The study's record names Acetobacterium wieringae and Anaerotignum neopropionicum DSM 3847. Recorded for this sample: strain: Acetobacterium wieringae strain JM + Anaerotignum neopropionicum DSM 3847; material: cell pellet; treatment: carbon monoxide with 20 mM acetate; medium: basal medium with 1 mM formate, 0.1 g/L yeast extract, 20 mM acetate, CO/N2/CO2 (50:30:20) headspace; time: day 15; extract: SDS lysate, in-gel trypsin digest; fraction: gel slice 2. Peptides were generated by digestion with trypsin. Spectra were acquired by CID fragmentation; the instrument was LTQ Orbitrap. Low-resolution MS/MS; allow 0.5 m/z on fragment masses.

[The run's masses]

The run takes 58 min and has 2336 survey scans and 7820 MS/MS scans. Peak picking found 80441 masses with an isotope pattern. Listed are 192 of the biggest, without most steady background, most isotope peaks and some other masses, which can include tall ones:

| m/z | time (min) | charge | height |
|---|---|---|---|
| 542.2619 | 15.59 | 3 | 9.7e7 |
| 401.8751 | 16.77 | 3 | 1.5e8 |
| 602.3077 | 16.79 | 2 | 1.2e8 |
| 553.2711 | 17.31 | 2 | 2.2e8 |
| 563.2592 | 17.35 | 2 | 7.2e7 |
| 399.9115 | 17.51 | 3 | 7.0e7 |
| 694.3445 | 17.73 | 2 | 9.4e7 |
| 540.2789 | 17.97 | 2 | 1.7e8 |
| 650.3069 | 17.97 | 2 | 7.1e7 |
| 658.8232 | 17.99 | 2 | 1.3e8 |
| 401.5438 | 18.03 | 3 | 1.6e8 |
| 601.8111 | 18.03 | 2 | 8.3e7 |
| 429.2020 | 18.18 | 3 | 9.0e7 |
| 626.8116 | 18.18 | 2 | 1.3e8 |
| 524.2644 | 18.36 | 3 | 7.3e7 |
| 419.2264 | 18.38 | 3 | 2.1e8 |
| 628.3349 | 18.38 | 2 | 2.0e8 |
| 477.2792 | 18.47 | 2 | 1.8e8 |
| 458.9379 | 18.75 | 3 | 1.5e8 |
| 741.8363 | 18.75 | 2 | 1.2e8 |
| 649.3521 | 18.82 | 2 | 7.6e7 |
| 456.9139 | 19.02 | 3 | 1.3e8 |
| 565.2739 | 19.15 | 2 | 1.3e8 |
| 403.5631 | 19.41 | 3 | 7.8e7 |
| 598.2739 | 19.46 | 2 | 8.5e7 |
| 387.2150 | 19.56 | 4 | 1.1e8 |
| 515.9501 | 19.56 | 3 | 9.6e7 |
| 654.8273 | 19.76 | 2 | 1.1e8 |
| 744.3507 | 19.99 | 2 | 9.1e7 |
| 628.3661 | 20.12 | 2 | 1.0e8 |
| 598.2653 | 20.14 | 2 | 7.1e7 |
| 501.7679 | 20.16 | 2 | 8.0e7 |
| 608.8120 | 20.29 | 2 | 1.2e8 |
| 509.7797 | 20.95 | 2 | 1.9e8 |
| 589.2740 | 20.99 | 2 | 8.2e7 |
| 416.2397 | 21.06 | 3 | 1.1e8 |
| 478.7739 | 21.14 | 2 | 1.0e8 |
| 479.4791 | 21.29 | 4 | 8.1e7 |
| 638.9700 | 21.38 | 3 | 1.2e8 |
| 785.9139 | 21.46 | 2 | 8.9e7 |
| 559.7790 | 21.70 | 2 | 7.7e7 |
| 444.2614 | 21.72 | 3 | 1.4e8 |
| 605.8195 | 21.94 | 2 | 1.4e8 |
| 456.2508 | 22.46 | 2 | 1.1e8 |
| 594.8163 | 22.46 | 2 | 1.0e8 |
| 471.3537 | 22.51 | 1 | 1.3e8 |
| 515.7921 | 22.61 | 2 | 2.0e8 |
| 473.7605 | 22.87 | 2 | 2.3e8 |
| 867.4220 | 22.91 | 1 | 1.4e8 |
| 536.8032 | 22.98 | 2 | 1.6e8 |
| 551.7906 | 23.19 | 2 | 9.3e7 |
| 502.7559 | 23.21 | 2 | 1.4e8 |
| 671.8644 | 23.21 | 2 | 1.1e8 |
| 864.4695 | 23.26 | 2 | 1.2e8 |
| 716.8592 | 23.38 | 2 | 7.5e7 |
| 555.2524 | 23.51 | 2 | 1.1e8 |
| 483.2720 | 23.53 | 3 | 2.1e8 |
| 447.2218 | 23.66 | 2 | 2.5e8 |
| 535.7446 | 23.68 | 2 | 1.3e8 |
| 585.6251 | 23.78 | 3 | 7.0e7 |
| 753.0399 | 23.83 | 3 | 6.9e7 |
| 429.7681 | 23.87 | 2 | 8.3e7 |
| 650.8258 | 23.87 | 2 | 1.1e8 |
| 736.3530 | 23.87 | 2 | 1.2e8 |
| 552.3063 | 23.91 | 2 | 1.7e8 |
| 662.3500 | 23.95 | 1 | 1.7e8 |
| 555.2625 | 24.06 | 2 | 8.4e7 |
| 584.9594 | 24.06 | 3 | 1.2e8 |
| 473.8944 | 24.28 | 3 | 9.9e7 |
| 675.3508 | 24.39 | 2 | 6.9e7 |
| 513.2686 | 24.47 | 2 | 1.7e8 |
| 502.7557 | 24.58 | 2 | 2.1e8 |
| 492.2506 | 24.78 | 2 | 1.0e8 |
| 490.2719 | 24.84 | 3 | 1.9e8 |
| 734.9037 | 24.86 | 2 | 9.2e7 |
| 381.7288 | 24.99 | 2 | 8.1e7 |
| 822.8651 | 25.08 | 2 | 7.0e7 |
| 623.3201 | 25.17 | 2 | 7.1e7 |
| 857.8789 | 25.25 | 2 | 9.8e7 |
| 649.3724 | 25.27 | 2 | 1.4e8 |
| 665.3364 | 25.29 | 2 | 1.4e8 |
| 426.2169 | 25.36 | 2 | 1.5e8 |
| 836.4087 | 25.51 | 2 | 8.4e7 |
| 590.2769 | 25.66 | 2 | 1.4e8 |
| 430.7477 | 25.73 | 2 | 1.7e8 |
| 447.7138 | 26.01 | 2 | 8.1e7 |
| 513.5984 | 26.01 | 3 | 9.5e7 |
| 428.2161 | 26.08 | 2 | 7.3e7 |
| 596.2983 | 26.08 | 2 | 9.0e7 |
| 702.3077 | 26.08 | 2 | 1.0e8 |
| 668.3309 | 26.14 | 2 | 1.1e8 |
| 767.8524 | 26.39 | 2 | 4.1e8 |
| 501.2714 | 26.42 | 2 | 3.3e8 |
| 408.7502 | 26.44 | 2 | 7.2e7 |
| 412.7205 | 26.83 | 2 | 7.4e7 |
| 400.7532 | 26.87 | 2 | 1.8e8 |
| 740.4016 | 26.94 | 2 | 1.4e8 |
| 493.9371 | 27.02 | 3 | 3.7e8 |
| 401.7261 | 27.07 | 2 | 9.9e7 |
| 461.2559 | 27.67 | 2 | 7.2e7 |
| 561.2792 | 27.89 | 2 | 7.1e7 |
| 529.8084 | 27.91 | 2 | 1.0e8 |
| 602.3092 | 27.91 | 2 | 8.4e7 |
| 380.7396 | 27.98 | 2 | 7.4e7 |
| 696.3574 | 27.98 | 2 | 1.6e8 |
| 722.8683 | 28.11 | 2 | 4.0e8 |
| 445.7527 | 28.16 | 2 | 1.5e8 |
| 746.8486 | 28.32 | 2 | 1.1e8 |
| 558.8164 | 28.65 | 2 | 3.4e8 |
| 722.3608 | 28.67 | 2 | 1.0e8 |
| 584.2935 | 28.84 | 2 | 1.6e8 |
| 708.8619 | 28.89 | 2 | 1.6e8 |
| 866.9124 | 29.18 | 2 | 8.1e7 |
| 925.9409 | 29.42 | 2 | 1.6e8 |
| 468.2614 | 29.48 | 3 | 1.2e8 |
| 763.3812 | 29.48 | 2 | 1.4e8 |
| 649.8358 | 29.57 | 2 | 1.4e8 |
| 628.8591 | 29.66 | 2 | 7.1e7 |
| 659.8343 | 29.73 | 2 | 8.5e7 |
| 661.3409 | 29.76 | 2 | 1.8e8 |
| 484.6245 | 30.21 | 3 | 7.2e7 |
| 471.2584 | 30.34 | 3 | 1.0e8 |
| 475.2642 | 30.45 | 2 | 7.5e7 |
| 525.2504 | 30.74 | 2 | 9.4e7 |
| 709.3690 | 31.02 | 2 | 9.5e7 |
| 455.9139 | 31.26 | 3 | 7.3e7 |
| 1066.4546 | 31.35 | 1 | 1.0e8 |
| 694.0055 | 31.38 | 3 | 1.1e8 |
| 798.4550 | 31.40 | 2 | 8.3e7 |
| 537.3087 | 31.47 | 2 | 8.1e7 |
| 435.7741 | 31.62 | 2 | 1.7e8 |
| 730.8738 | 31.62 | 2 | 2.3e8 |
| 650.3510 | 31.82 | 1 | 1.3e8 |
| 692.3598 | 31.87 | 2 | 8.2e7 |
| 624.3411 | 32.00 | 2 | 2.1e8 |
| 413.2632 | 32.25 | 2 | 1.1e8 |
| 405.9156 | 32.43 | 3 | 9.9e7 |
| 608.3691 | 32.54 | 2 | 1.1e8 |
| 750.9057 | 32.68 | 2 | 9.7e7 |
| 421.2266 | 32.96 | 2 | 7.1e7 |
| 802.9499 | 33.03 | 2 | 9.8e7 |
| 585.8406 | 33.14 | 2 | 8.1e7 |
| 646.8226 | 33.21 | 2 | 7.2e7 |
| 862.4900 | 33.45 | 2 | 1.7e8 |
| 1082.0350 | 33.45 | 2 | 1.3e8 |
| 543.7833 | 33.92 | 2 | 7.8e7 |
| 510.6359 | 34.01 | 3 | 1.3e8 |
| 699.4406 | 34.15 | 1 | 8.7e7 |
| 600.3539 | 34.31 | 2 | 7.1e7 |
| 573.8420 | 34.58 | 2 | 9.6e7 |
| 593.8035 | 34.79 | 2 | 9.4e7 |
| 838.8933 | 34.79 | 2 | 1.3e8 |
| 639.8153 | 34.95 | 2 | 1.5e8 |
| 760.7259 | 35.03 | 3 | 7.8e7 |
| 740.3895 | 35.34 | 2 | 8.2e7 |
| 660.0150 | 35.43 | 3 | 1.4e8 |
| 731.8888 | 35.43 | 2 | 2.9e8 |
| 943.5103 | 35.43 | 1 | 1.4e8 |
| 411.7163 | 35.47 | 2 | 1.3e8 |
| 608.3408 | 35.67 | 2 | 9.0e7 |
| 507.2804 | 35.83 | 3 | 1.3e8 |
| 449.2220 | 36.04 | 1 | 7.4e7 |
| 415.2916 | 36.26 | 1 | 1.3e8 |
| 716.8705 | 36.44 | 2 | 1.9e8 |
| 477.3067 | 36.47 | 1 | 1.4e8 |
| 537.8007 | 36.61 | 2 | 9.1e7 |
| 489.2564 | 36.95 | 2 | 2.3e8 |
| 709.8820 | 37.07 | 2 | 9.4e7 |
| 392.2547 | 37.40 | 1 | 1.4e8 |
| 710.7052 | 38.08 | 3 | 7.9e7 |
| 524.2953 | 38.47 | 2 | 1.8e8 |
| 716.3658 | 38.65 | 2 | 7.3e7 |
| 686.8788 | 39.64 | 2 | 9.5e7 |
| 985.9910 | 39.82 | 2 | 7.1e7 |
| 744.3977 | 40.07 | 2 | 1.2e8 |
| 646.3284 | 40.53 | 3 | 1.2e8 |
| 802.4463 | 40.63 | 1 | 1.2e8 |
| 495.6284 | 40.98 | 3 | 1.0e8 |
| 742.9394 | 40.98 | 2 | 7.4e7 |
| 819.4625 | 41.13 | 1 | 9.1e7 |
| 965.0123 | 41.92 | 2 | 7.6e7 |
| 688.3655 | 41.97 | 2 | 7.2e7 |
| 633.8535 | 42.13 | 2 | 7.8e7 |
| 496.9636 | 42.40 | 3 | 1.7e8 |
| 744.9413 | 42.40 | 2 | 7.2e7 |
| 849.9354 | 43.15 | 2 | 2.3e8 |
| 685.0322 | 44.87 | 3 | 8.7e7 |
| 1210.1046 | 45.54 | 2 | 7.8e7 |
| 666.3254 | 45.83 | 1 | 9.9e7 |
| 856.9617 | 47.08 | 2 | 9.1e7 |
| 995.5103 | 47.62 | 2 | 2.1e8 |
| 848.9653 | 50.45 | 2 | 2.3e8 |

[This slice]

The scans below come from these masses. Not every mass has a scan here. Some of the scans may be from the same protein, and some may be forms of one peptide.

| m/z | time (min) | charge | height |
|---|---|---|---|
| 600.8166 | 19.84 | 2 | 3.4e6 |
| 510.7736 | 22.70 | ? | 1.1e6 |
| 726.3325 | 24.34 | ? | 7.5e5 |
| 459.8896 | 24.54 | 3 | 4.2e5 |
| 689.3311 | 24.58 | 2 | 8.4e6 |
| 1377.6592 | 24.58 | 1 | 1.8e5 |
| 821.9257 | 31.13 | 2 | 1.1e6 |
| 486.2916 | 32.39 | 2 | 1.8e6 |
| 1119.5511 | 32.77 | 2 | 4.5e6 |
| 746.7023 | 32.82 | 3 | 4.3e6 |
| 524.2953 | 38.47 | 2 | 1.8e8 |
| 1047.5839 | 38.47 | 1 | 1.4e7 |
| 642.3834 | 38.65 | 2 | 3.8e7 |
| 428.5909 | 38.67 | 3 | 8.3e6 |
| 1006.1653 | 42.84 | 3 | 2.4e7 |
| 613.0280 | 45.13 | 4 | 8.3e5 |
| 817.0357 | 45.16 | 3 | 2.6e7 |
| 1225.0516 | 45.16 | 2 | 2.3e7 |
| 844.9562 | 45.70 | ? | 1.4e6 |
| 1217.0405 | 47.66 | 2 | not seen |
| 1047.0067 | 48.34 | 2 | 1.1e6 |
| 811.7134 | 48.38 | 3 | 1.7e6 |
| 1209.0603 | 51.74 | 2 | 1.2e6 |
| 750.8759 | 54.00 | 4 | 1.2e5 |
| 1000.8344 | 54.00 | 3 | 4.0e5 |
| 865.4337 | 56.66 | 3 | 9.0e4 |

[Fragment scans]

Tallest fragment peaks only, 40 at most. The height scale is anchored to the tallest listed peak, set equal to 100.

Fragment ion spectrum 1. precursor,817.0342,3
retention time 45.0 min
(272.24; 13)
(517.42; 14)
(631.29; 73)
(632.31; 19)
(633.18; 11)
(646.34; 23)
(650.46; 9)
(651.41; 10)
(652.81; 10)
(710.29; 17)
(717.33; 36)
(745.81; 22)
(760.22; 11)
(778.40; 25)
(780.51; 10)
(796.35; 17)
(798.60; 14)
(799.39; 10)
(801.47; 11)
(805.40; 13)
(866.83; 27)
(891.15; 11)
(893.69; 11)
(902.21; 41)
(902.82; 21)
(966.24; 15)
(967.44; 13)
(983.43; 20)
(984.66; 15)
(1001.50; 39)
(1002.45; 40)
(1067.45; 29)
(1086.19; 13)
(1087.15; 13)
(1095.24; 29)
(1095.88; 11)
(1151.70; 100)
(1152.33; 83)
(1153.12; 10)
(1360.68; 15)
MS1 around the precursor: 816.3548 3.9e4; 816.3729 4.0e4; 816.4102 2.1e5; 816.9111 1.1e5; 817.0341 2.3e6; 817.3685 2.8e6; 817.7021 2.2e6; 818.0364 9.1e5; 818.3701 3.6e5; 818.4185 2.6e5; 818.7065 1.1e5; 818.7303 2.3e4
Potential peptides: {"NYTGDIM(ox)NFEM(ox)AAELAEAEGIK": "60%"}
Source protein: phosphoenolpyruvate--glycerone phosphotransferase (dhaK_1, A0A1F2PKU9, Acetobacterium wieringae), if the peptide is right
Matched peaks:
(272.24; 13) <?>
(517.42; 14) <y5>
(631.29; 73) <?>
(632.31; 19) <?>
(633.18; 11) <?>
(646.34; 23) <y6>
(650.46; 9) <?>
(651.41; 10) <?>
(652.81; 10) <?>
(710.29; 17) <b12^2+>
(717.33; 36) <y7>
(745.81; 22) <b13^2+>
(760.22; 11) <?>
(778.40; 25) <?>
(780.51; 10) <?>
(796.35; 17) <?>
(798.60; 14) <?>
(799.39; 10) <?>
(801.47; 11) <b14-H2O^2+>
(805.40; 13) <?>
(866.83; 27) <b15^2+>
(891.15; 11) <?>
(893.69; 11) <y16^2+ or b16-H2O^2+>
(902.21; 41) <b16^2+>
(902.82; 21) <?>
(966.24; 15) <?>
(967.44; 13) <?>
(983.43; 20) <?>
(984.66; 15) <?>
(1001.50; 39) <?>
(1002.45; 40) <b18^2+>
(1067.45; 29) <?>
(1086.19; 13) <?>
(1087.15; 13) <?>
(1095.24; 29) <?>
(1095.88; 11) <b20^2+>
(1151.70; 100) <b21^2+>
(1152.33; 83) <?>
(1153.12; 10) <?>
(1360.68; 15) <?>

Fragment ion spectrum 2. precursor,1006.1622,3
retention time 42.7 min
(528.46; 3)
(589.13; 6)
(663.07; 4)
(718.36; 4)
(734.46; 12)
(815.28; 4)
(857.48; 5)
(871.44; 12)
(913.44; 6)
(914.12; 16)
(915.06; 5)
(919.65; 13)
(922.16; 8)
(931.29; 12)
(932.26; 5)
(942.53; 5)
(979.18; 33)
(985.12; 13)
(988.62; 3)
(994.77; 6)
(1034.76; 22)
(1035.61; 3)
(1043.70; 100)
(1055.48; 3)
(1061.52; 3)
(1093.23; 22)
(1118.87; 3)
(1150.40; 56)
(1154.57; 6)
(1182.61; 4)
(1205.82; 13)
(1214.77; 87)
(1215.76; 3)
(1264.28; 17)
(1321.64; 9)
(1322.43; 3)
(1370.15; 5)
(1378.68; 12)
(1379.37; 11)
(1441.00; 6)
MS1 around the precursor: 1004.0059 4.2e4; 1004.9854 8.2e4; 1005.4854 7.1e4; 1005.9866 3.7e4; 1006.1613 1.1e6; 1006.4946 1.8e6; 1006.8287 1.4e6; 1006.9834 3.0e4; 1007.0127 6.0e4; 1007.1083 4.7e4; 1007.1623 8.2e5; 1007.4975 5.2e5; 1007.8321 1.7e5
Potential peptides: {"FINDVENVENEM(ox)LEGIVLAHPEYVAR": "99%"}
Source protein: phosphoenolpyruvate--glycerone phosphotransferase (dhaK_1, A0A1F2PKU9, Acetobacterium wieringae)
Matched peaks:
(528.46; 3) <y9^2+>
(589.13; 6) <b5>
(663.07; 4) <y12^2+>
(718.36; 4) <b6>
(734.46; 12) <y6>
(815.28; 4) <b7-NH3>
(857.48; 5) <y15^2+>
(871.44; 12) <y7>
(913.44; 6) <?>
(914.12; 16) <?>
(915.06; 5) <?>
(919.65; 13) <y24^3+>
(922.16; 8) <y16^2+>
(931.29; 12) <b8>
(932.26; 5) <b8 13C>
(942.53; 5) <y8>
(979.18; 33) <y17^2+>
(985.12; 13) <?>
(988.62; 3) <?>
(994.77; 6) <?>
(1034.76; 22) <y18-H2O^2+>
(1035.61; 3) <?>
(1043.70; 100) <y18^2+>
(1055.48; 3) <y9>
(1061.52; 3) <?>
(1093.23; 22) <y19^2+>
(1118.87; 3) <?>
(1150.40; 56) <y20^2+>
(1154.57; 6) <y10>
(1182.61; 4) <?>
(1205.82; 13) <y21-H2O^2+>
(1214.77; 87) <y21^2+>
(1215.76; 3) <?>
(1264.28; 17) <y22^2+>
(1321.64; 9) <y23^2+>
(1322.43; 3) <?>
(1370.15; 5) <?>
(1378.68; 12) <y24^2+>
(1379.37; 11) <?>
(1441.00; 6) <?>

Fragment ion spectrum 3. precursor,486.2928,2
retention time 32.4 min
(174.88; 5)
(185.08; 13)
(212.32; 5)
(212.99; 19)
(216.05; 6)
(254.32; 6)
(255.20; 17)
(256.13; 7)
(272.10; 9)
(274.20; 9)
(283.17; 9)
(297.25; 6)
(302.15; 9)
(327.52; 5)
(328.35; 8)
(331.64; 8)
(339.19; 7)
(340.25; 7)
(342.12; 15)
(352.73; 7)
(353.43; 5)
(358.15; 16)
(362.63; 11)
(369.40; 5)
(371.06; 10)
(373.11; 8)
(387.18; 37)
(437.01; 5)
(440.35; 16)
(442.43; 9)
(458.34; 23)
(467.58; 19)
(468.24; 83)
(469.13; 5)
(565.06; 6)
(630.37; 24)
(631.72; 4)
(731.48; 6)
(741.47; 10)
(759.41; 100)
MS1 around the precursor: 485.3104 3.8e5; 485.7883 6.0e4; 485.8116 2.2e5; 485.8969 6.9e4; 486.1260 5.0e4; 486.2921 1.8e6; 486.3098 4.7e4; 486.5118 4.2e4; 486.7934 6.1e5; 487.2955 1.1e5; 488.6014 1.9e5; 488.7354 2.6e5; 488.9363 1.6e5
Potential peptides: {"VLEGLEALK": "70%"}
Source protein: Molybdopterin-dependent oxidoreductase (FXB42_00785, A0A5D0WV60, Acetobacterium wieringae), if the peptide is right
Matched peaks:
(174.88; 5) <?>
(185.08; 13) <a2>
(212.32; 5) <?>
(212.99; 19) <b2>
(216.05; 6) <?>
(254.32; 6) <?>
(255.20; 17) <?>
(256.13; 7) <?>
(272.10; 9) <?>
(274.20; 9) <?>
(283.17; 9) <?>
(297.25; 6) <?>
(302.15; 9) <?>
(327.52; 5) <?>
(328.35; 8) <?>
(331.64; 8) <?>
(339.19; 7) <?>
(340.25; 7) <?>
(342.12; 15) <b3>
(352.73; 7) <?>
(353.43; 5) <?>
(358.15; 16) <?>
(362.63; 11) <?>
(369.40; 5) <?>
(371.06; 10) <?>
(373.11; 8) <?>
(387.18; 37) <?>
(437.01; 5) <y8^2+>
(440.35; 16) <?>
(442.43; 9) <?>
(458.34; 23) <?>
(467.58; 19) <?>
(468.24; 83) <?>
(469.13; 5) <?>
(565.06; 6) <?>
(630.37; 24) <y6>
(631.72; 4) <?>
(731.48; 6) <?>
(741.47; 10) <y7-H2O>
(759.41; 100) <y7>

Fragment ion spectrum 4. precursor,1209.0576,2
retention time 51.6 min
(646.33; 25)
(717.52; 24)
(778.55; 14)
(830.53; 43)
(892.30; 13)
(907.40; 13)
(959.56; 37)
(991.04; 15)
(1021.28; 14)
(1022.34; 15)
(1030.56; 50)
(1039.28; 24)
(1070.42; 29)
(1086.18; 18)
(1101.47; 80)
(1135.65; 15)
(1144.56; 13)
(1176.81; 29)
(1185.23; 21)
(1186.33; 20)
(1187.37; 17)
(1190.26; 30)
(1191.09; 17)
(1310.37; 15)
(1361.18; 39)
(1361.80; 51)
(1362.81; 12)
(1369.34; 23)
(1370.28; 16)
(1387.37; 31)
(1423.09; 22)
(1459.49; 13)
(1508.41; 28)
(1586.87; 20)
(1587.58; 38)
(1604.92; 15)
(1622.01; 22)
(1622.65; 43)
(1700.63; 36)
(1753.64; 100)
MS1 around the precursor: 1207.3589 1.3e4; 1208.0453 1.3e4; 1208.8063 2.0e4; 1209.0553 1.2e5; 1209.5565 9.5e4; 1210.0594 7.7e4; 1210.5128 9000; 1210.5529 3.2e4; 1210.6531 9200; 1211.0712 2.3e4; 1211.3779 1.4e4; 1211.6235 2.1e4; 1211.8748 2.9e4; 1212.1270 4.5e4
Potential peptides: {"NYTGDIMNFEMAAELAEAEGIK": "99%"}
Source protein: phosphoenolpyruvate--glycerone phosphotransferase (dhaK_1, A0A1F2PKU9, Acetobacterium wieringae)
Matched peaks:
(646.33; 25) <y6>
(717.52; 24) <y7>
(778.55; 14) <?>
(830.53; 43) <y8>
(892.30; 13) <b8-NH3>
(907.40; 13) <?>
(959.56; 37) <y9>
(991.04; 15) <?>
(1021.28; 14) <?>
(1022.34; 15) <?>
(1030.56; 50) <y10>
(1039.28; 24) <b9-NH3>
(1070.42; 29) <y20^2+>
(1086.18; 18) <?>
(1101.47; 80) <y11>
(1135.65; 15) <?>
(1144.56; 13) <?>
(1176.81; 29) <?>
(1185.23; 21) <b10>
(1186.33; 20) <?>
(1187.37; 17) <?>
(1190.26; 30) <?>
(1191.09; 17) <?>
(1310.37; 15) <?>
(1361.18; 39) <?>
(1361.80; 51) <y13>
(1362.81; 12) <y13 13C>
(1369.34; 23) <b12-H2O>
(1370.28; 16) <b12-H2O 13C>
(1387.37; 31) <b12>
(1423.09; 22) <?>
(1459.49; 13) <?>
(1508.41; 28) <y14>
(1586.87; 20) <?>
(1587.58; 38) <b14>
(1604.92; 15) <?>
(1622.01; 22) <?>
(1622.65; 43) <y15>
(1700.63; 36) <b15>
(1753.64; 100) <y16>

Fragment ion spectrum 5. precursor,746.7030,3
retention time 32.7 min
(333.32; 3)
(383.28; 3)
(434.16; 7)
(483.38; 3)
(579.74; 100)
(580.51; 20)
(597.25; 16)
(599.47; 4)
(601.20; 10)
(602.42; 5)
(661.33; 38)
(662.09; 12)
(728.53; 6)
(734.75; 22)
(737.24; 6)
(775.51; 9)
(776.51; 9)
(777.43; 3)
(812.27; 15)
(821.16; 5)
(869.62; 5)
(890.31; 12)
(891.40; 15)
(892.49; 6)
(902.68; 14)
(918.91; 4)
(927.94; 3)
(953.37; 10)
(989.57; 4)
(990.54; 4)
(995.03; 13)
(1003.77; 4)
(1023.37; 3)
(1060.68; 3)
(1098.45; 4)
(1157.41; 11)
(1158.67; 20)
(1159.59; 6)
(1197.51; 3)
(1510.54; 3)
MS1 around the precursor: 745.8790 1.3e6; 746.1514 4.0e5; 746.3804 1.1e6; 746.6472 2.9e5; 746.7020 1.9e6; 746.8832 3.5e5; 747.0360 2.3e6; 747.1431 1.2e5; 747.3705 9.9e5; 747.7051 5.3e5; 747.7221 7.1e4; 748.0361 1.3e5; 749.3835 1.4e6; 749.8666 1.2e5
Potential peptides: {"VANVVTNDDVAVEDSLYTTGR": "90%"}
Source protein: phosphoenolpyruvate--glycerone phosphotransferase (dhaK_1, A0A1F2PKU9, Acetobacterium wieringae)
Matched peaks:
(333.32; 3) <y3>
(383.28; 3) <?>
(434.16; 7) <y4>
(483.38; 3) <b5>
(579.74; 100) <?>
(580.51; 20) <?>
(597.25; 16) <y5>
(599.47; 4) <b12^2+>
(601.20; 10) <?>
(602.42; 5) <?>
(661.33; 38) <?>
(662.09; 12) <?>
(728.53; 6) <?>
(734.75; 22) <?>
(737.24; 6) <?>
(775.51; 9) <?>
(776.51; 9) <?>
(777.43; 3) <?>
(812.27; 15) <b16-H2O^2+>
(821.16; 5) <?>
(869.62; 5) <y16-H2O^2+>
(890.31; 12) <?>
(891.40; 15) <?>
(892.49; 6) <?>
(902.68; 14) <b17^2+>
(918.91; 4) <y17-H2O^2+>
(927.94; 3) <y17^2+>
(953.37; 10) <b18^2+>
(989.57; 4) <?>
(990.54; 4) <?>
(995.03; 13) <b19-H2O^2+>
(1003.77; 4) <?>
(1023.37; 3) <?>
(1060.68; 3) <?>
(1098.45; 4) <b11>
(1157.41; 11) <?>
(1158.67; 20) <?>
(1159.59; 6) <?>
(1197.51; 3) <b12>
(1510.54; 3) <?>

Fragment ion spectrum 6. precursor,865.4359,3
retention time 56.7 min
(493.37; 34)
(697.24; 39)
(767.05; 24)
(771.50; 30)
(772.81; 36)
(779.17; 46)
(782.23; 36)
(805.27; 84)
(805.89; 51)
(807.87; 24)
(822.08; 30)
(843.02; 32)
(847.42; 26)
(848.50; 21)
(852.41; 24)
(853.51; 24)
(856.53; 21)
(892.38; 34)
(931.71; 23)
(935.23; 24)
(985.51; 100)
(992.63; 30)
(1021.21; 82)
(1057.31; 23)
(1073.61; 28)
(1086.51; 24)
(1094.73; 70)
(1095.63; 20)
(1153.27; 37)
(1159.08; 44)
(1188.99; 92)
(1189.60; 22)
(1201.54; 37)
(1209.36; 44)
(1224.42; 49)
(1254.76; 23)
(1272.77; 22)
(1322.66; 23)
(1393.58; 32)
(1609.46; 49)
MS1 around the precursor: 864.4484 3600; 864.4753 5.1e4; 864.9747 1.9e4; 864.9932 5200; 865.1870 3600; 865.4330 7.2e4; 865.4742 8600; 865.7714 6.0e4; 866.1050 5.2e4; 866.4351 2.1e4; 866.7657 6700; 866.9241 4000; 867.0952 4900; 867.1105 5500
Potential peptides: {"IFQFGDAIAM(ox)VLADTPEQAEAAAAK": "90%"}
Source protein: Molybdopterin-dependent oxidoreductase (FXB42_00785, A0A5D0WV60, Acetobacterium wieringae)
Matched peaks:
(493.37; 34) <y10^2+>
(697.24; 39) <b13^2+>
(767.05; 24) <?>
(771.50; 30) <?>
(772.81; 36) <?>
(779.17; 46) <b7>
(782.23; 36) <?>
(805.27; 84) <b15^2+>
(805.89; 51) <?>
(807.87; 24) <y16-NH3^2+ or y16-H2O^2+>
(822.08; 30) <?>
(843.02; 32) <?>
(847.42; 26) <?>
(848.50; 21) <?>
(852.41; 24) <y17^2+>
(853.51; 24) <?>
(856.53; 21) <?>
(892.38; 34) <b8>
(931.71; 23) <?>
(935.23; 24) <?>
(985.51; 100) <y10>
(992.63; 30) <y20-H2O^2+>
(1021.21; 82) <?>
(1057.31; 23) <?>
(1073.61; 28) <b20-H2O^2+>
(1086.51; 24) <y11>
(1094.73; 70) <?>
(1095.63; 20) <?>
(1153.27; 37) <b22^2+>
(1159.08; 44) <?>
(1188.99; 92) <b23^2+>
(1189.60; 22) <?>
(1201.54; 37) <y12>
(1209.36; 44) <b11>
(1224.42; 49) <b24^2+>
(1254.76; 23) <?>
(1272.77; 22) <?>
(1322.66; 23) <b12>
(1393.58; 32) <b13>
(1609.46; 49) <?>

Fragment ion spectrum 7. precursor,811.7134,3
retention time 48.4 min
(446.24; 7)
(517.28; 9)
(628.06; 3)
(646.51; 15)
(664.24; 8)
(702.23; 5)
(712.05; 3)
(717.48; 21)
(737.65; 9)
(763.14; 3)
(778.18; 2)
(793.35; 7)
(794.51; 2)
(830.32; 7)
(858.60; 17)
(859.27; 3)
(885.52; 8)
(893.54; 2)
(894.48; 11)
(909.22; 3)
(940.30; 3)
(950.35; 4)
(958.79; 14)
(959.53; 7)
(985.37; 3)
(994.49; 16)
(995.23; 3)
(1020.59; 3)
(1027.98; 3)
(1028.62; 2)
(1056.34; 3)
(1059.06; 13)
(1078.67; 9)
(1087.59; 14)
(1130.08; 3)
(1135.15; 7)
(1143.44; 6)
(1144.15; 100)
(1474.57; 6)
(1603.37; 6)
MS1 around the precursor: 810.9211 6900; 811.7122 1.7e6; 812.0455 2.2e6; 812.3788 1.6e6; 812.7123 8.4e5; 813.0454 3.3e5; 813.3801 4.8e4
Relative to scan 4, the neutral mass is about 16.02 Da heavier. Recurring here: that scan's y6, y7, y8 and y9.
Potential peptides: {"NYTGDIMNFEM(ox)AAELAEAEGIK": "85%"}
Source protein: phosphoenolpyruvate--glycerone phosphotransferase (dhaK_1, A0A1F2PKU9, Acetobacterium wieringae)
Matched peaks:
(446.24; 7) <y4>
(517.28; 9) <y5>
(628.06; 3) <?>
(646.51; 15) <y6>
(664.24; 8) <b6>
(702.23; 5) <b12^2+>
(712.05; 3) <?>
(717.48; 21) <y7>
(737.65; 9) <b13^2+>
(763.14; 3) <y14^2+>
(778.18; 2) <?>
(793.35; 7) <b14-H2O^2+>
(794.51; 2) <?>
(830.32; 7) <y8>
(858.60; 17) <b15^2+>
(859.27; 3) <?>
(885.52; 8) <?>
(893.54; 2) <?>
(894.48; 11) <b16^2+>
(909.22; 3) <b8>
(940.30; 3) <?>
(950.35; 4) <?>
(958.79; 14) <b17^2+>
(959.53; 7) <y9>
(985.37; 3) <b18-H2O^2+>
(994.49; 16) <b18^2+>
(995.23; 3) <?>
(1020.59; 3) <?>
(1027.98; 3) <y19^2+>
(1028.62; 2) <?>
(1056.34; 3) <b9>
(1059.06; 13) <b19^2+>
(1078.67; 9) <y20^2+ or b20-H2O^2+>
(1087.59; 14) <b20^2+>
(1130.08; 3) <?>
(1135.15; 7) <b21-H2O^2+>
(1143.44; 6) <?>
(1144.15; 100) <b21^2+>
(1474.57; 6) <b13>
(1603.37; 6) <?>

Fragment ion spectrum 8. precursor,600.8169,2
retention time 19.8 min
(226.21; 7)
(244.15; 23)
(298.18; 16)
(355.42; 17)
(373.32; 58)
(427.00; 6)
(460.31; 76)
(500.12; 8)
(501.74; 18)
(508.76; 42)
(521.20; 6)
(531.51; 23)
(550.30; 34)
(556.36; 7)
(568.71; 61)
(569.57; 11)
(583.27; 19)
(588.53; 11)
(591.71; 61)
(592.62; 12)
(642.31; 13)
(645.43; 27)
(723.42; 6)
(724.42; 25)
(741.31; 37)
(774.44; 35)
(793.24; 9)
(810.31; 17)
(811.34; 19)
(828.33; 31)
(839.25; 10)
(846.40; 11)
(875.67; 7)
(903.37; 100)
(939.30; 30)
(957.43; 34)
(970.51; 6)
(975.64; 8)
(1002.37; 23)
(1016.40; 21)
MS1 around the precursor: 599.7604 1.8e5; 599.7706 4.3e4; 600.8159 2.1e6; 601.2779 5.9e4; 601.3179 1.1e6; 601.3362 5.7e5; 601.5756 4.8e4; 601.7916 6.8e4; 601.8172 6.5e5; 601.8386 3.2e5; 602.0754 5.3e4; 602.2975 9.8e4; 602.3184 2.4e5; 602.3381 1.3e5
Potential peptides: {"ALLEENASPTR": "98%"}
Source protein: Molybdopterin-dependent oxidoreductase (FXB42_00785, A0A5D0WV60, Acetobacterium wieringae)
Matched peaks:
(226.21; 7) <?>
(244.15; 23) <?>
(298.18; 16) <b3>
(355.42; 17) <?>
(373.32; 58) <y3>
(427.00; 6) <?>
(460.31; 76) <y4>
(500.12; 8) <?>
(501.74; 18) <?>
(508.76; 42) <y9^2+>
(521.20; 6) <?>
(531.51; 23) <y5>
(550.30; 34) <?>
(556.36; 7) <b5>
(568.71; 61) <?>
(569.57; 11) <?>
(583.27; 19) <?>
(588.53; 11) <?>
(591.71; 61) <parent-H2O^2+>
(592.62; 12) <?>
(642.31; 13) <a6>
(645.43; 27) <y6>
(723.42; 6) <b7-H2O>
(724.42; 25) <b7-NH3>
(741.31; 37) <b7>
(774.44; 35) <y7>
(793.24; 9) <?>
(810.31; 17) <b8-H2O>
(811.34; 19) <b8-NH3>
(828.33; 31) <b8>
(839.25; 10) <?>
(846.40; 11) <?>
(875.67; 7) <?>
(903.37; 100) <y8>
(939.30; 30) <?>
(957.43; 34) <?>
(970.51; 6) <?>
(975.64; 8) <?>
(1002.37; 23) <?>
(1016.40; 21) <y9>

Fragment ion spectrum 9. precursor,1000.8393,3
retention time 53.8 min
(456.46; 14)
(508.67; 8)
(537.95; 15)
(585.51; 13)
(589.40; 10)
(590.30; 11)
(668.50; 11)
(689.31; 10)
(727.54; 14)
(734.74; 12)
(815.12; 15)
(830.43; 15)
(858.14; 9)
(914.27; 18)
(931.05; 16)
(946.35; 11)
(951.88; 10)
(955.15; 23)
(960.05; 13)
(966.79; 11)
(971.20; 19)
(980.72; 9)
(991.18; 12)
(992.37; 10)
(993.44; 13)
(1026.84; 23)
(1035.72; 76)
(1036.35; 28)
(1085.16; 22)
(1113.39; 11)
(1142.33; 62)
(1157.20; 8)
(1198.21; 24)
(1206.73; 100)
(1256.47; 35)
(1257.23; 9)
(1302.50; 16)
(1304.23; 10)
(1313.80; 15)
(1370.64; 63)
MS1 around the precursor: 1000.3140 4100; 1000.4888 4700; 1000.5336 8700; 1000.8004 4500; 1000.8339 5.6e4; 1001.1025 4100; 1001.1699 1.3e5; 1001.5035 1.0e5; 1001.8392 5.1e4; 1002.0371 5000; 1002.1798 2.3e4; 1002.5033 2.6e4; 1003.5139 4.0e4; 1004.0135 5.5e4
Relative to scan 2, the neutral mass is about 15.97 Da lighter. The peaks in common include that scan's b5. Shifted by that mass, divided by the ion's charge: that scan's y17^2+ to 971.20, y18^2+ to 1035.72, y19^2+ to 1085.16, y20^2+ to 1142.33, y21^2+ to 1206.73.
Potential peptides: {"FINDVENVENEMLEGIVLAHPEYVAR": "90%"}
Source protein: phosphoenolpyruvate--glycerone phosphotransferase (dhaK_1, A0A1F2PKU9, Acetobacterium wieringae)
Matched peaks:
(456.46; 14) <?>
(508.67; 8) <?>
(537.95; 15) <?>
(585.51; 13) <?>
(589.40; 10) <b5>
(590.30; 11) <?>
(668.50; 11) <?>
(689.31; 10) <?>
(727.54; 14) <y13^2+>
(734.74; 12) <?>
(815.12; 15) <?>
(830.43; 15) <?>
(858.14; 9) <?>
(914.27; 18) <y16^2+ or y24^3+>
(931.05; 16) <?>
(946.35; 11) <?>
(951.88; 10) <y25^3+>
(955.15; 23) <?>
(960.05; 13) <?>
(966.79; 11) <?>
(971.20; 19) <y17^2+>
(980.72; 9) <?>
(991.18; 12) <?>
(992.37; 10) <?>
(993.44; 13) <?>
(1026.84; 23) <?>
(1035.72; 76) <y18^2+>
(1036.35; 28) <?>
(1085.16; 22) <y19^2+>
(1113.39; 11) <?>
(1142.33; 62) <y20^2+>
(1157.20; 8) <?>
(1198.21; 24) <?>
(1206.73; 100) <y21^2+>
(1256.47; 35) <y22^2+>
(1257.23; 9) <?>
(1302.50; 16) <?>
(1304.23; 10) <?>
(1313.80; 15) <y23^2+>
(1370.64; 63) <y24^2+>

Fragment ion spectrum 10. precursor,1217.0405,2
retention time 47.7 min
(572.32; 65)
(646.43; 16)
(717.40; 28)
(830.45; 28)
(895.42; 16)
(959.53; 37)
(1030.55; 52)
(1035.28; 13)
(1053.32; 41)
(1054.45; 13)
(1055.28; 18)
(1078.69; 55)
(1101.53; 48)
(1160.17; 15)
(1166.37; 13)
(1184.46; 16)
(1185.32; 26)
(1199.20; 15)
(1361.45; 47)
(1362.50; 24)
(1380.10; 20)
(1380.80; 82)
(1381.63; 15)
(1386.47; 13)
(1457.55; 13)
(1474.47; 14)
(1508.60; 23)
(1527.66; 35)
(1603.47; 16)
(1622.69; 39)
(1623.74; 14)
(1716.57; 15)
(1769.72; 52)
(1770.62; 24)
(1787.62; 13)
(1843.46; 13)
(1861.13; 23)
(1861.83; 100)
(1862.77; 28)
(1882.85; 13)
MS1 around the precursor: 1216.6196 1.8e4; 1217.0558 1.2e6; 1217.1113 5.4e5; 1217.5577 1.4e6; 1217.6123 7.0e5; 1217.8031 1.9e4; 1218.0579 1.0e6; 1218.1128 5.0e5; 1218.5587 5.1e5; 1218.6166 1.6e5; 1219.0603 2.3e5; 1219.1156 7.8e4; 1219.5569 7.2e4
Same neutral mass as scan 7, in a different charge state. A modification may sit on another residue here, which would move the fragments between the two sites. The peaks in common include that scan's b13, y6, y7, y8 and y9.
Potential peptides: {"NYTGDIM(ox)NFEMAAELAEAEGIK": "90%"}
Source protein: phosphoenolpyruvate--glycerone phosphotransferase (dhaK_1, A0A1F2PKU9, Acetobacterium wieringae)
Matched peaks:
(572.32; 65) <?>
(646.43; 16) <y6>
(717.40; 28) <y7>
(830.45; 28) <y8>
(895.42; 16) <?>
(959.53; 37) <y9>
(1030.55; 52) <y10>
(1035.28; 13) <?>
(1053.32; 41) <?>
(1054.45; 13) <?>
(1055.28; 18) <b9-NH3>
(1078.69; 55) <y20^2+>
(1101.53; 48) <y11>
(1160.17; 15) <y21^2+>
(1166.37; 13) <?>
(1184.46; 16) <b10-NH3>
(1185.32; 26) <?>
(1199.20; 15) <?>
(1361.45; 47) <y13>
(1362.50; 24) <y13 13C>
(1380.10; 20) <?>
(1380.80; 82) <?>
(1381.63; 15) <?>
(1386.47; 13) <b12-NH3>
(1457.55; 13) <b13-NH3>
(1474.47; 14) <b13>
(1508.60; 23) <y14>
(1527.66; 35) <?>
(1603.47; 16) <b14>
(1622.69; 39) <y15>
(1623.74; 14) <y15 13C>
(1716.57; 15) <b15>
(1769.72; 52) <y16>
(1770.62; 24) <y16 13C>
(1787.62; 13) <b16>
(1843.46; 13) <?>
(1861.13; 23) <?>
(1861.83; 100) <?>
(1862.77; 28) <?>
(1882.85; 13) <y17>

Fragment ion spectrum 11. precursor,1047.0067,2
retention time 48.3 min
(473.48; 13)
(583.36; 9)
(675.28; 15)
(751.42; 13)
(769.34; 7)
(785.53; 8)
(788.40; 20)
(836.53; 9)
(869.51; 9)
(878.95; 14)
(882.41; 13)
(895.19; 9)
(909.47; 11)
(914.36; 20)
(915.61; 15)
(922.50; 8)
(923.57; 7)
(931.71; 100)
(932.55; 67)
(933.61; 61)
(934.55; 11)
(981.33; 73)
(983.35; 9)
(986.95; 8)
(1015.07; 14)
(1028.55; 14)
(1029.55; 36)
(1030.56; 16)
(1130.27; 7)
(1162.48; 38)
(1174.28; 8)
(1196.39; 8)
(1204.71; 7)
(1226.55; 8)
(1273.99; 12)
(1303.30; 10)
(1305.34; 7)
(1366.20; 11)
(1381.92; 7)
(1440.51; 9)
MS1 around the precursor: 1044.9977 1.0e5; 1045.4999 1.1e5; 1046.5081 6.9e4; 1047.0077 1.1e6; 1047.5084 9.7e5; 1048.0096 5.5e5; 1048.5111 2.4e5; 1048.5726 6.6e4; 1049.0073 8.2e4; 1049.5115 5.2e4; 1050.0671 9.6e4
Potential peptides: {"FINDVENVENEM(ox)LEGIVL": "55%"}
Source protein: phosphoenolpyruvate--glycerone phosphotransferase (dhaK_1, A0A1F2PKU9, Acetobacterium wieringae), if the peptide is right
Matched peaks:
(473.48; 13) <?>
(583.36; 9) <?>
(675.28; 15) <?>
(751.42; 13) <?>
(769.34; 7) <?>
(785.53; 8) <?>
(788.40; 20) <?>
(836.53; 9) <?>
(869.51; 9) <?>
(878.95; 14) <?>
(882.41; 13) <?>
(895.19; 9) <?>
(909.47; 11) <?>
(914.36; 20) <b8-NH3>
(915.61; 15) <?>
(922.50; 8) <?>
(923.57; 7) <?>
(931.71; 100) <b8>
(932.55; 67) <b8 13C>
(933.61; 61) <?>
(934.55; 11) <?>
(981.33; 73) <?>
(983.35; 9) <?>
(986.95; 8) <?>
(1015.07; 14) <?>
(1028.55; 14) <?>
(1029.55; 36) <?>
(1030.56; 16) <?>
(1130.27; 7) <?>
(1162.48; 38) <y10>
(1174.28; 8) <b10>
(1196.39; 8) <?>
(1204.71; 7) <?>
(1226.55; 8) <?>
(1273.99; 12) <?>
(1303.30; 10) <b11>
(1305.34; 7) <?>
(1366.20; 11) <?>
(1381.92; 7) <?>
(1440.51; 9) <?>

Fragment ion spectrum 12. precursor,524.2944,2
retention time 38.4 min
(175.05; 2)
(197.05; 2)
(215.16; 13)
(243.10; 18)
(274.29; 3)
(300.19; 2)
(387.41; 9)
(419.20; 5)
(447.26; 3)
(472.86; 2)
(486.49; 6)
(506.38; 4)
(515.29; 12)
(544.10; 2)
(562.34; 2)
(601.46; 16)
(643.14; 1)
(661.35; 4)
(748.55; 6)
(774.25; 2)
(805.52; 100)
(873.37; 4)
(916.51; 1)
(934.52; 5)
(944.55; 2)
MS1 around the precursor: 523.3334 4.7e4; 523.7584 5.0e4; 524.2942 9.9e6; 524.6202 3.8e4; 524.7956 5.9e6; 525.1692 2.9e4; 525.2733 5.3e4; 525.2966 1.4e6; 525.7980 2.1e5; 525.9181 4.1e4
Potential peptides: {"LEGFDVLVR": "99%"}
Source protein: phosphoenolpyruvate--glycerone phosphotransferase (dhaK_1, A0A1F2PKU9, Acetobacterium wieringae)
Matched peaks:
(175.05; 2) <?>
(197.05; 2) <?>
(215.16; 13) <a2>
(243.10; 18) <b2>
(274.29; 3) <y2>
(300.19; 2) <b3>
(387.41; 9) <y3>
(419.20; 5) <a4>
(447.26; 3) <b4>
(472.86; 2) <?>
(486.49; 6) <y4>
(506.38; 4) <?>
(515.29; 12) <parent-H2O^2+>
(544.10; 2) <?>
(562.34; 2) <b5>
(601.46; 16) <y5>
(643.14; 1) <?>
(661.35; 4) <b6>
(748.55; 6) <y6>
(774.25; 2) <?>
(805.52; 100) <y7>
(873.37; 4) <b8>
(916.51; 1) <y8-H2O>
(934.52; 5) <y8>
(944.55; 2) <?>

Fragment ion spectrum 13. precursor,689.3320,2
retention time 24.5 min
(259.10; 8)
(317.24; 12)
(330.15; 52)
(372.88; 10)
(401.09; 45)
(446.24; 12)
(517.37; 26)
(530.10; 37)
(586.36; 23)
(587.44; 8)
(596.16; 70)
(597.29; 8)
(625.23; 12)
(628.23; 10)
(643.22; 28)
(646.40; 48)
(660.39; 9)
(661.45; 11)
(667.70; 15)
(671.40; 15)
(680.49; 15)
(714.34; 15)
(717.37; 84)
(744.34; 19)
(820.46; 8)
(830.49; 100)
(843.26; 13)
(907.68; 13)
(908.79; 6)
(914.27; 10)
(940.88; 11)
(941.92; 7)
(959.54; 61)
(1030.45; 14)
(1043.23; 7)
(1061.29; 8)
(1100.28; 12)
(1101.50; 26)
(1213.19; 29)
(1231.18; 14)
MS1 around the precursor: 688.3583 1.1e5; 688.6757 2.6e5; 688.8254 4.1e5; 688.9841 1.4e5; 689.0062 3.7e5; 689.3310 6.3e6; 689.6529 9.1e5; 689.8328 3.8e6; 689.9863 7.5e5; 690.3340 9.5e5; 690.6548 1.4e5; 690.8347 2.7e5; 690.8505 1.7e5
Relative to scan 10, this peptide measures about 1055.42 Da lighter. Shared peaks include that scan's y6, y7, y8, y9, y10 and y11. Moved by the same mass: scan 10's b15 to 661.45 (b6 here).
Potential peptides: {"EM(ox)AAELAEAEGIK": "99%"}
Source protein: phosphoenolpyruvate--glycerone phosphotransferase (dhaK_1, A0A1F2PKU9, Acetobacterium wieringae)
Matched peaks:
(259.10; 8) <b2-H2O>
(317.24; 12) <y3>
(330.15; 52) <b3-H2O>
(372.88; 10) <?>
(401.09; 45) <b4-H2O>
(446.24; 12) <y4>
(517.37; 26) <y5>
(530.10; 37) <b5-H2O>
(586.36; 23) <?>
(587.44; 8) <?>
(596.16; 70) <?>
(597.29; 8) <?>
(625.23; 12) <?>
(628.23; 10) <?>
(643.22; 28) <b6-H2O>
(646.40; 48) <y6>
(660.39; 9) <?>
(661.45; 11) <b6>
(667.70; 15) <?>
(671.40; 15) <?>
(680.49; 15) <parent-H2O^2+>
(714.34; 15) <b7-H2O>
(717.37; 84) <y7>
(744.34; 19) <?>
(820.46; 8) <?>
(830.49; 100) <y8>
(843.26; 13) <?>
(907.68; 13) <?>
(908.79; 6) <?>
(914.27; 10) <?>
(940.88; 11) <?>
(941.92; 7) <?>
(959.54; 61) <y9>
(1030.45; 14) <y10>
(1043.23; 7) <?>
(1061.29; 8) <?>
(1100.28; 12) <?>
(1101.50; 26) <y11>
(1213.19; 29) <?>
(1231.18; 14) <?>

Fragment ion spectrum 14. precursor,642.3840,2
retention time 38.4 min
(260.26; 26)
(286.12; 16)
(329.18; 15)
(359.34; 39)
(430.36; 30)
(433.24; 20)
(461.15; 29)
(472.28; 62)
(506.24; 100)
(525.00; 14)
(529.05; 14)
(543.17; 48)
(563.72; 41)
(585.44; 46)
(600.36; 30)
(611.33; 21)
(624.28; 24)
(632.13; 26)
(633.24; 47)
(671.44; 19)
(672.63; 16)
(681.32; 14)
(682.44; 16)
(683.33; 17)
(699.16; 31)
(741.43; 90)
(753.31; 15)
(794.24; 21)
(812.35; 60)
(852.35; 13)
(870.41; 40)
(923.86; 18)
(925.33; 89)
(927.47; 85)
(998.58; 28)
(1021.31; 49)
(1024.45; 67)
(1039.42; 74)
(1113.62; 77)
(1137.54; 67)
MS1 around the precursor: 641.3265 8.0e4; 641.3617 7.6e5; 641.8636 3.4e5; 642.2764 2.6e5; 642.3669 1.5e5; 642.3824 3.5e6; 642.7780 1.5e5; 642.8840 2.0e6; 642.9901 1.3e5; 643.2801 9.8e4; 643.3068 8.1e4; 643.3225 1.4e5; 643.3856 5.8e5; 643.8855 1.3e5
Potential peptides: {"AVDAGEGVLLVIK": "99%"}
Source protein: phosphoenolpyruvate--glycerone phosphotransferase (dhaK_1, A0A1F2PKU9, Acetobacterium wieringae)
Matched peaks:
(260.26; 26) <y2>
(286.12; 16) <b3>
(329.18; 15) <a4>
(359.34; 39) <y3>
(430.36; 30) <?>
(433.24; 20) <?>
(461.15; 29) <?>
(472.28; 62) <y4>
(506.24; 100) <?>
(525.00; 14) <b6-H2O>
(529.05; 14) <?>
(543.17; 48) <b6>
(563.72; 41) <?>
(585.44; 46) <y5>
(600.36; 30) <b7>
(611.33; 21) <?>
(624.28; 24) <?>
(632.13; 26) <?>
(633.24; 47) <parent-H2O^2+>
(671.44; 19) <?>
(672.63; 16) <?>
(681.32; 14) <b8-H2O>
(682.44; 16) <?>
(683.33; 17) <?>
(699.16; 31) <b8>
(741.43; 90) <y7>
(753.31; 15) <?>
(794.24; 21) <b9-H2O>
(812.35; 60) <b9>
(852.35; 13) <y8-H2O>
(870.41; 40) <y8>
(923.86; 18) <?>
(925.33; 89) <b10>
(927.47; 85) <y9>
(998.58; 28) <y10>
(1021.31; 49) <?>
(1024.45; 67) <b11>
(1039.42; 74) <?>
(1113.62; 77) <y11>
(1137.54; 67) <b12>

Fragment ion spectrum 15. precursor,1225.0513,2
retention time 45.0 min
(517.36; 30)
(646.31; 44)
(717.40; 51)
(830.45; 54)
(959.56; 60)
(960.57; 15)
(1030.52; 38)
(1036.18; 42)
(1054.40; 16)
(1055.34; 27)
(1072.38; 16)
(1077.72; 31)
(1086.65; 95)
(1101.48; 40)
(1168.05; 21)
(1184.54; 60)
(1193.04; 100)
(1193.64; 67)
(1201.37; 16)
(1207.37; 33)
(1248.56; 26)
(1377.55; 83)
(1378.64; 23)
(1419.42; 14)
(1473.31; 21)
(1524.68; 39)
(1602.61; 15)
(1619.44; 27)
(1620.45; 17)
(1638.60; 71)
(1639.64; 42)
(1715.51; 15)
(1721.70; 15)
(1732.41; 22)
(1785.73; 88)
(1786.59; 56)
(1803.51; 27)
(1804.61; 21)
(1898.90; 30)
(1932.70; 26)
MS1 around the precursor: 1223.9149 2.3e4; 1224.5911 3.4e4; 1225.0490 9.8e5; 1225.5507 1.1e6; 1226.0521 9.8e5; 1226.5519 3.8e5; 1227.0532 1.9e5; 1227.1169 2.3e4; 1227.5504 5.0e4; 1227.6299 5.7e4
Compared with scan 7, the neutral mass is about 15.97 Da heavier. Recurring here: scan 7's y5, y6, y7, y8 and y9. Moved by the same mass, divided by the ion's charge: scan 7's b9 to 1072.38, y19^2+ to 1036.18.
Potential peptides: {"NYTGDIM(ox)NFEM(ox)AAELAEAEGIK": "99%"}
Source protein: phosphoenolpyruvate--glycerone phosphotransferase (dhaK_1, A0A1F2PKU9, Acetobacterium wieringae)
Matched peaks:
(517.36; 30) <y5>
(646.31; 44) <y6>
(717.40; 51) <y7>
(830.45; 54) <y8>
(959.56; 60) <y9>
(960.57; 15) <y9 13C>
(1030.52; 38) <y10>
(1036.18; 42) <y19^2+>
(1054.40; 16) <b9-H2O>
(1055.34; 27) <b9-NH3>
(1072.38; 16) <b9>
(1077.72; 31) <?>
(1086.65; 95) <y20^2+>
(1101.48; 40) <y11>
(1168.05; 21) <y21^2+>
(1184.54; 60) <b10-NH3>
(1193.04; 100) <?>
(1193.64; 67) <?>
(1201.37; 16) <b10>
(1207.37; 33) <?>
(1248.56; 26) <y12>
(1377.55; 83) <y13>
(1378.64; 23) <y13 13C>
(1419.42; 14) <b12>
(1473.31; 21) <?>
(1524.68; 39) <y14>
(1602.61; 15) <b14-NH3>
(1619.44; 27) <b14>
(1620.45; 17) <b14 13C>
(1638.60; 71) <y15>
(1639.64; 42) <y15 13C>
(1715.51; 15) <b15-NH3>
(1721.70; 15) <?>
(1732.41; 22) <b15>
(1785.73; 88) <y16>
(1786.59; 56) <y16 13C>
(1803.51; 27) <b16>
(1804.61; 21) <b16 13C>
(1898.90; 30) <y17>
(1932.70; 26) <b17>

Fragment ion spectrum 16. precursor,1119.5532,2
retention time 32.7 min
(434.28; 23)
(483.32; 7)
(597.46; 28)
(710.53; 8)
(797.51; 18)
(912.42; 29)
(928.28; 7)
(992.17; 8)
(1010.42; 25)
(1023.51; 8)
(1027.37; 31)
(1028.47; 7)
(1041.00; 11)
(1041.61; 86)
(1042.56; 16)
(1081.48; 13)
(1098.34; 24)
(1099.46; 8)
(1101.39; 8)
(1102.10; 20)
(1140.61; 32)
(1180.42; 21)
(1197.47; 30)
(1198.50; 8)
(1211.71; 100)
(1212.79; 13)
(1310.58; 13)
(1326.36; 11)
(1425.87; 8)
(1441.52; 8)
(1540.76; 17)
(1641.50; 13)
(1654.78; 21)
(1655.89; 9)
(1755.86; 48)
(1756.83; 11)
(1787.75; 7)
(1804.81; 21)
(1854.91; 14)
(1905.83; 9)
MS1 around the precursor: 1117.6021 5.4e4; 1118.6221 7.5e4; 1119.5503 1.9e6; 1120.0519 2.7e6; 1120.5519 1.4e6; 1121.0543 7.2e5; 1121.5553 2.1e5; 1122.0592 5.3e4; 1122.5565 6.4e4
The same neutral mass as scan 5, at another charge and at about the same time. Shared peaks include that scan's b5, b11, b12, y4 and y5.
Potential peptides: {"VANVVTNDDVAVEDSLYTTGR": "99%"}
Source protein: phosphoenolpyruvate--glycerone phosphotransferase (dhaK_1, A0A1F2PKU9, Acetobacterium wieringae)
Matched peaks:
(434.28; 23) <y4>
(483.32; 7) <b5>
(597.46; 28) <y5>
(710.53; 8) <y6>
(797.51; 18) <y7>
(912.42; 29) <y8>
(928.28; 7) <?>
(992.17; 8) <?>
(1010.42; 25) <b10-NH3>
(1023.51; 8) <y9-H2O>
(1027.37; 31) <b10>
(1028.47; 7) <b10 13C>
(1041.00; 11) <?>
(1041.61; 86) <y9>
(1042.56; 16) <y9 13C>
(1081.48; 13) <b11-NH3>
(1098.34; 24) <b11>
(1099.46; 8) <b11 13C>
(1101.39; 8) <?>
(1102.10; 20) <?>
(1140.61; 32) <y10>
(1180.42; 21) <b12-NH3>
(1197.47; 30) <b12>
(1198.50; 8) <b12 13C>
(1211.71; 100) <y11>
(1212.79; 13) <y11 13C>
(1310.58; 13) <y12>
(1326.36; 11) <?>
(1425.87; 8) <y13>
(1441.52; 8) <b14>
(1540.76; 17) <y14>
(1641.50; 13) <?>
(1654.78; 21) <y15>
(1655.89; 9) <y15 13C>
(1755.86; 48) <y16>
(1756.83; 11) <y16 13C>
(1787.75; 7) <b17-NH3>
(1804.81; 21) <b17>
(1854.91; 14) <y17>
(1905.83; 9) <b18>

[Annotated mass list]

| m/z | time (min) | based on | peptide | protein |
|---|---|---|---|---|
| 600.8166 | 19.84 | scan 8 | ALLEENASPTR | Molybdopterin-dependent oxidoreductase (A0A5D0WV60) |
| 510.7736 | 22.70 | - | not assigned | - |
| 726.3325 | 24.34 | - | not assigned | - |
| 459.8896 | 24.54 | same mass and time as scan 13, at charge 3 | EM(ox)AAELAEAEGIK | phosphoenolpyruvate--glycerone phosphotransferase (A0A1F2PKU9) |
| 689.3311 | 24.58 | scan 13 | EM(ox)AAELAEAEGIK | phosphoenolpyruvate--glycerone phosphotransferase (A0A1F2PKU9) |
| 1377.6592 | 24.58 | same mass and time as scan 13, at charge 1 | EM(ox)AAELAEAEGIK | phosphoenolpyruvate--glycerone phosphotransferase (A0A1F2PKU9) |
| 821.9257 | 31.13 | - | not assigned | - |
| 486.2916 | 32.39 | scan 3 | VLEGLEALK (uncertain) | Molybdopterin-dependent oxidoreductase (A0A5D0WV60), if the peptide is right |
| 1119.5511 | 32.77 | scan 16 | VANVVTNDDVAVEDSLYTTGR | phosphoenolpyruvate--glycerone phosphotransferase (A0A1F2PKU9) |
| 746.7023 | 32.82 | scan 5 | VANVVTNDDVAVEDSLYTTGR | phosphoenolpyruvate--glycerone phosphotransferase (A0A1F2PKU9) |
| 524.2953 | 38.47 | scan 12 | LEGFDVLVR | phosphoenolpyruvate--glycerone phosphotransferase (A0A1F2PKU9) |
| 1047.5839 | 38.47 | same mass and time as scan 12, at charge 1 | LEGFDVLVR | phosphoenolpyruvate--glycerone phosphotransferase (A0A1F2PKU9) |
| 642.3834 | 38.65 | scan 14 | AVDAGEGVLLVIK | phosphoenolpyruvate--glycerone phosphotransferase (A0A1F2PKU9) |
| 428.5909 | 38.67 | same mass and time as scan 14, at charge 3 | AVDAGEGVLLVIK | phosphoenolpyruvate--glycerone phosphotransferase (A0A1F2PKU9) |
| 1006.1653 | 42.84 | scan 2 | FINDVENVENEM(ox)LEGIVLAHPEYVAR | phosphoenolpyruvate--glycerone phosphotransferase (A0A1F2PKU9) |
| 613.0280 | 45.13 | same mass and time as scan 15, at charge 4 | NYTGDIM(ox)NFEM(ox)AAELAEAEGIK | phosphoenolpyruvate--glycerone phosphotransferase (A0A1F2PKU9) |
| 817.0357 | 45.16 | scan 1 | NYTGDIM(ox)NFEM(ox)AAELAEAEGIK (uncertain) | phosphoenolpyruvate--glycerone phosphotransferase (A0A1F2PKU9), if the peptide is right |
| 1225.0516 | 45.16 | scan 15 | NYTGDIM(ox)NFEM(ox)AAELAEAEGIK | phosphoenolpyruvate--glycerone phosphotransferase (A0A1F2PKU9) |
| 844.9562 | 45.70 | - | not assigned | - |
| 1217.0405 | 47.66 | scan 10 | NYTGDIM(ox)NFEMAAELAEAEGIK | phosphoenolpyruvate--glycerone phosphotransferase (A0A1F2PKU9) |
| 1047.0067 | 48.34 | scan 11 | FINDVENVENEM(ox)LEGIVL (uncertain) | phosphoenolpyruvate--glycerone phosphotransferase (A0A1F2PKU9), if the peptide is right |
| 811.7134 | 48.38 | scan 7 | NYTGDIMNFEM(ox)AAELAEAEGIK | phosphoenolpyruvate--glycerone phosphotransferase (A0A1F2PKU9) |
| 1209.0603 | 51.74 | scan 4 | NYTGDIMNFEMAAELAEAEGIK | phosphoenolpyruvate--glycerone phosphotransferase (A0A1F2PKU9) |
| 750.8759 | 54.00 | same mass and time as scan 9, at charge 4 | FINDVENVENEMLEGIVLAHPEYVAR | phosphoenolpyruvate--glycerone phosphotransferase (A0A1F2PKU9) |
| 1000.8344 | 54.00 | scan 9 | FINDVENVENEMLEGIVLAHPEYVAR | phosphoenolpyruvate--glycerone phosphotransferase (A0A1F2PKU9) |
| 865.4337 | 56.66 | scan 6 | IFQFGDAIAM(ox)VLADTPEQAEAAAAK | Molybdopterin-dependent oxidoreductase (A0A5D0WV60) |

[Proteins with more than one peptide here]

- Scans 2, 4, 5, 7, 9, 10, 12, 13, 14, 15 and 16: 6 peptides of phosphoenolpyruvate--glycerone phosphotransferase (dhaK_1, A0A1F2PKU9, Acetobacterium wieringae). These scans cover residues 4-38 and 92-147 of its 331 residues. Scans 1 and 11 may belong here too.
- Scans 6 and 8: 2 peptides of Molybdopterin-dependent oxidoreductase (FXB42_00785, A0A5D0WV60, Acetobacterium wieringae). These scans cover residues 113-123 and 274-298 of its 908 residues. Scan 3 may belong here too.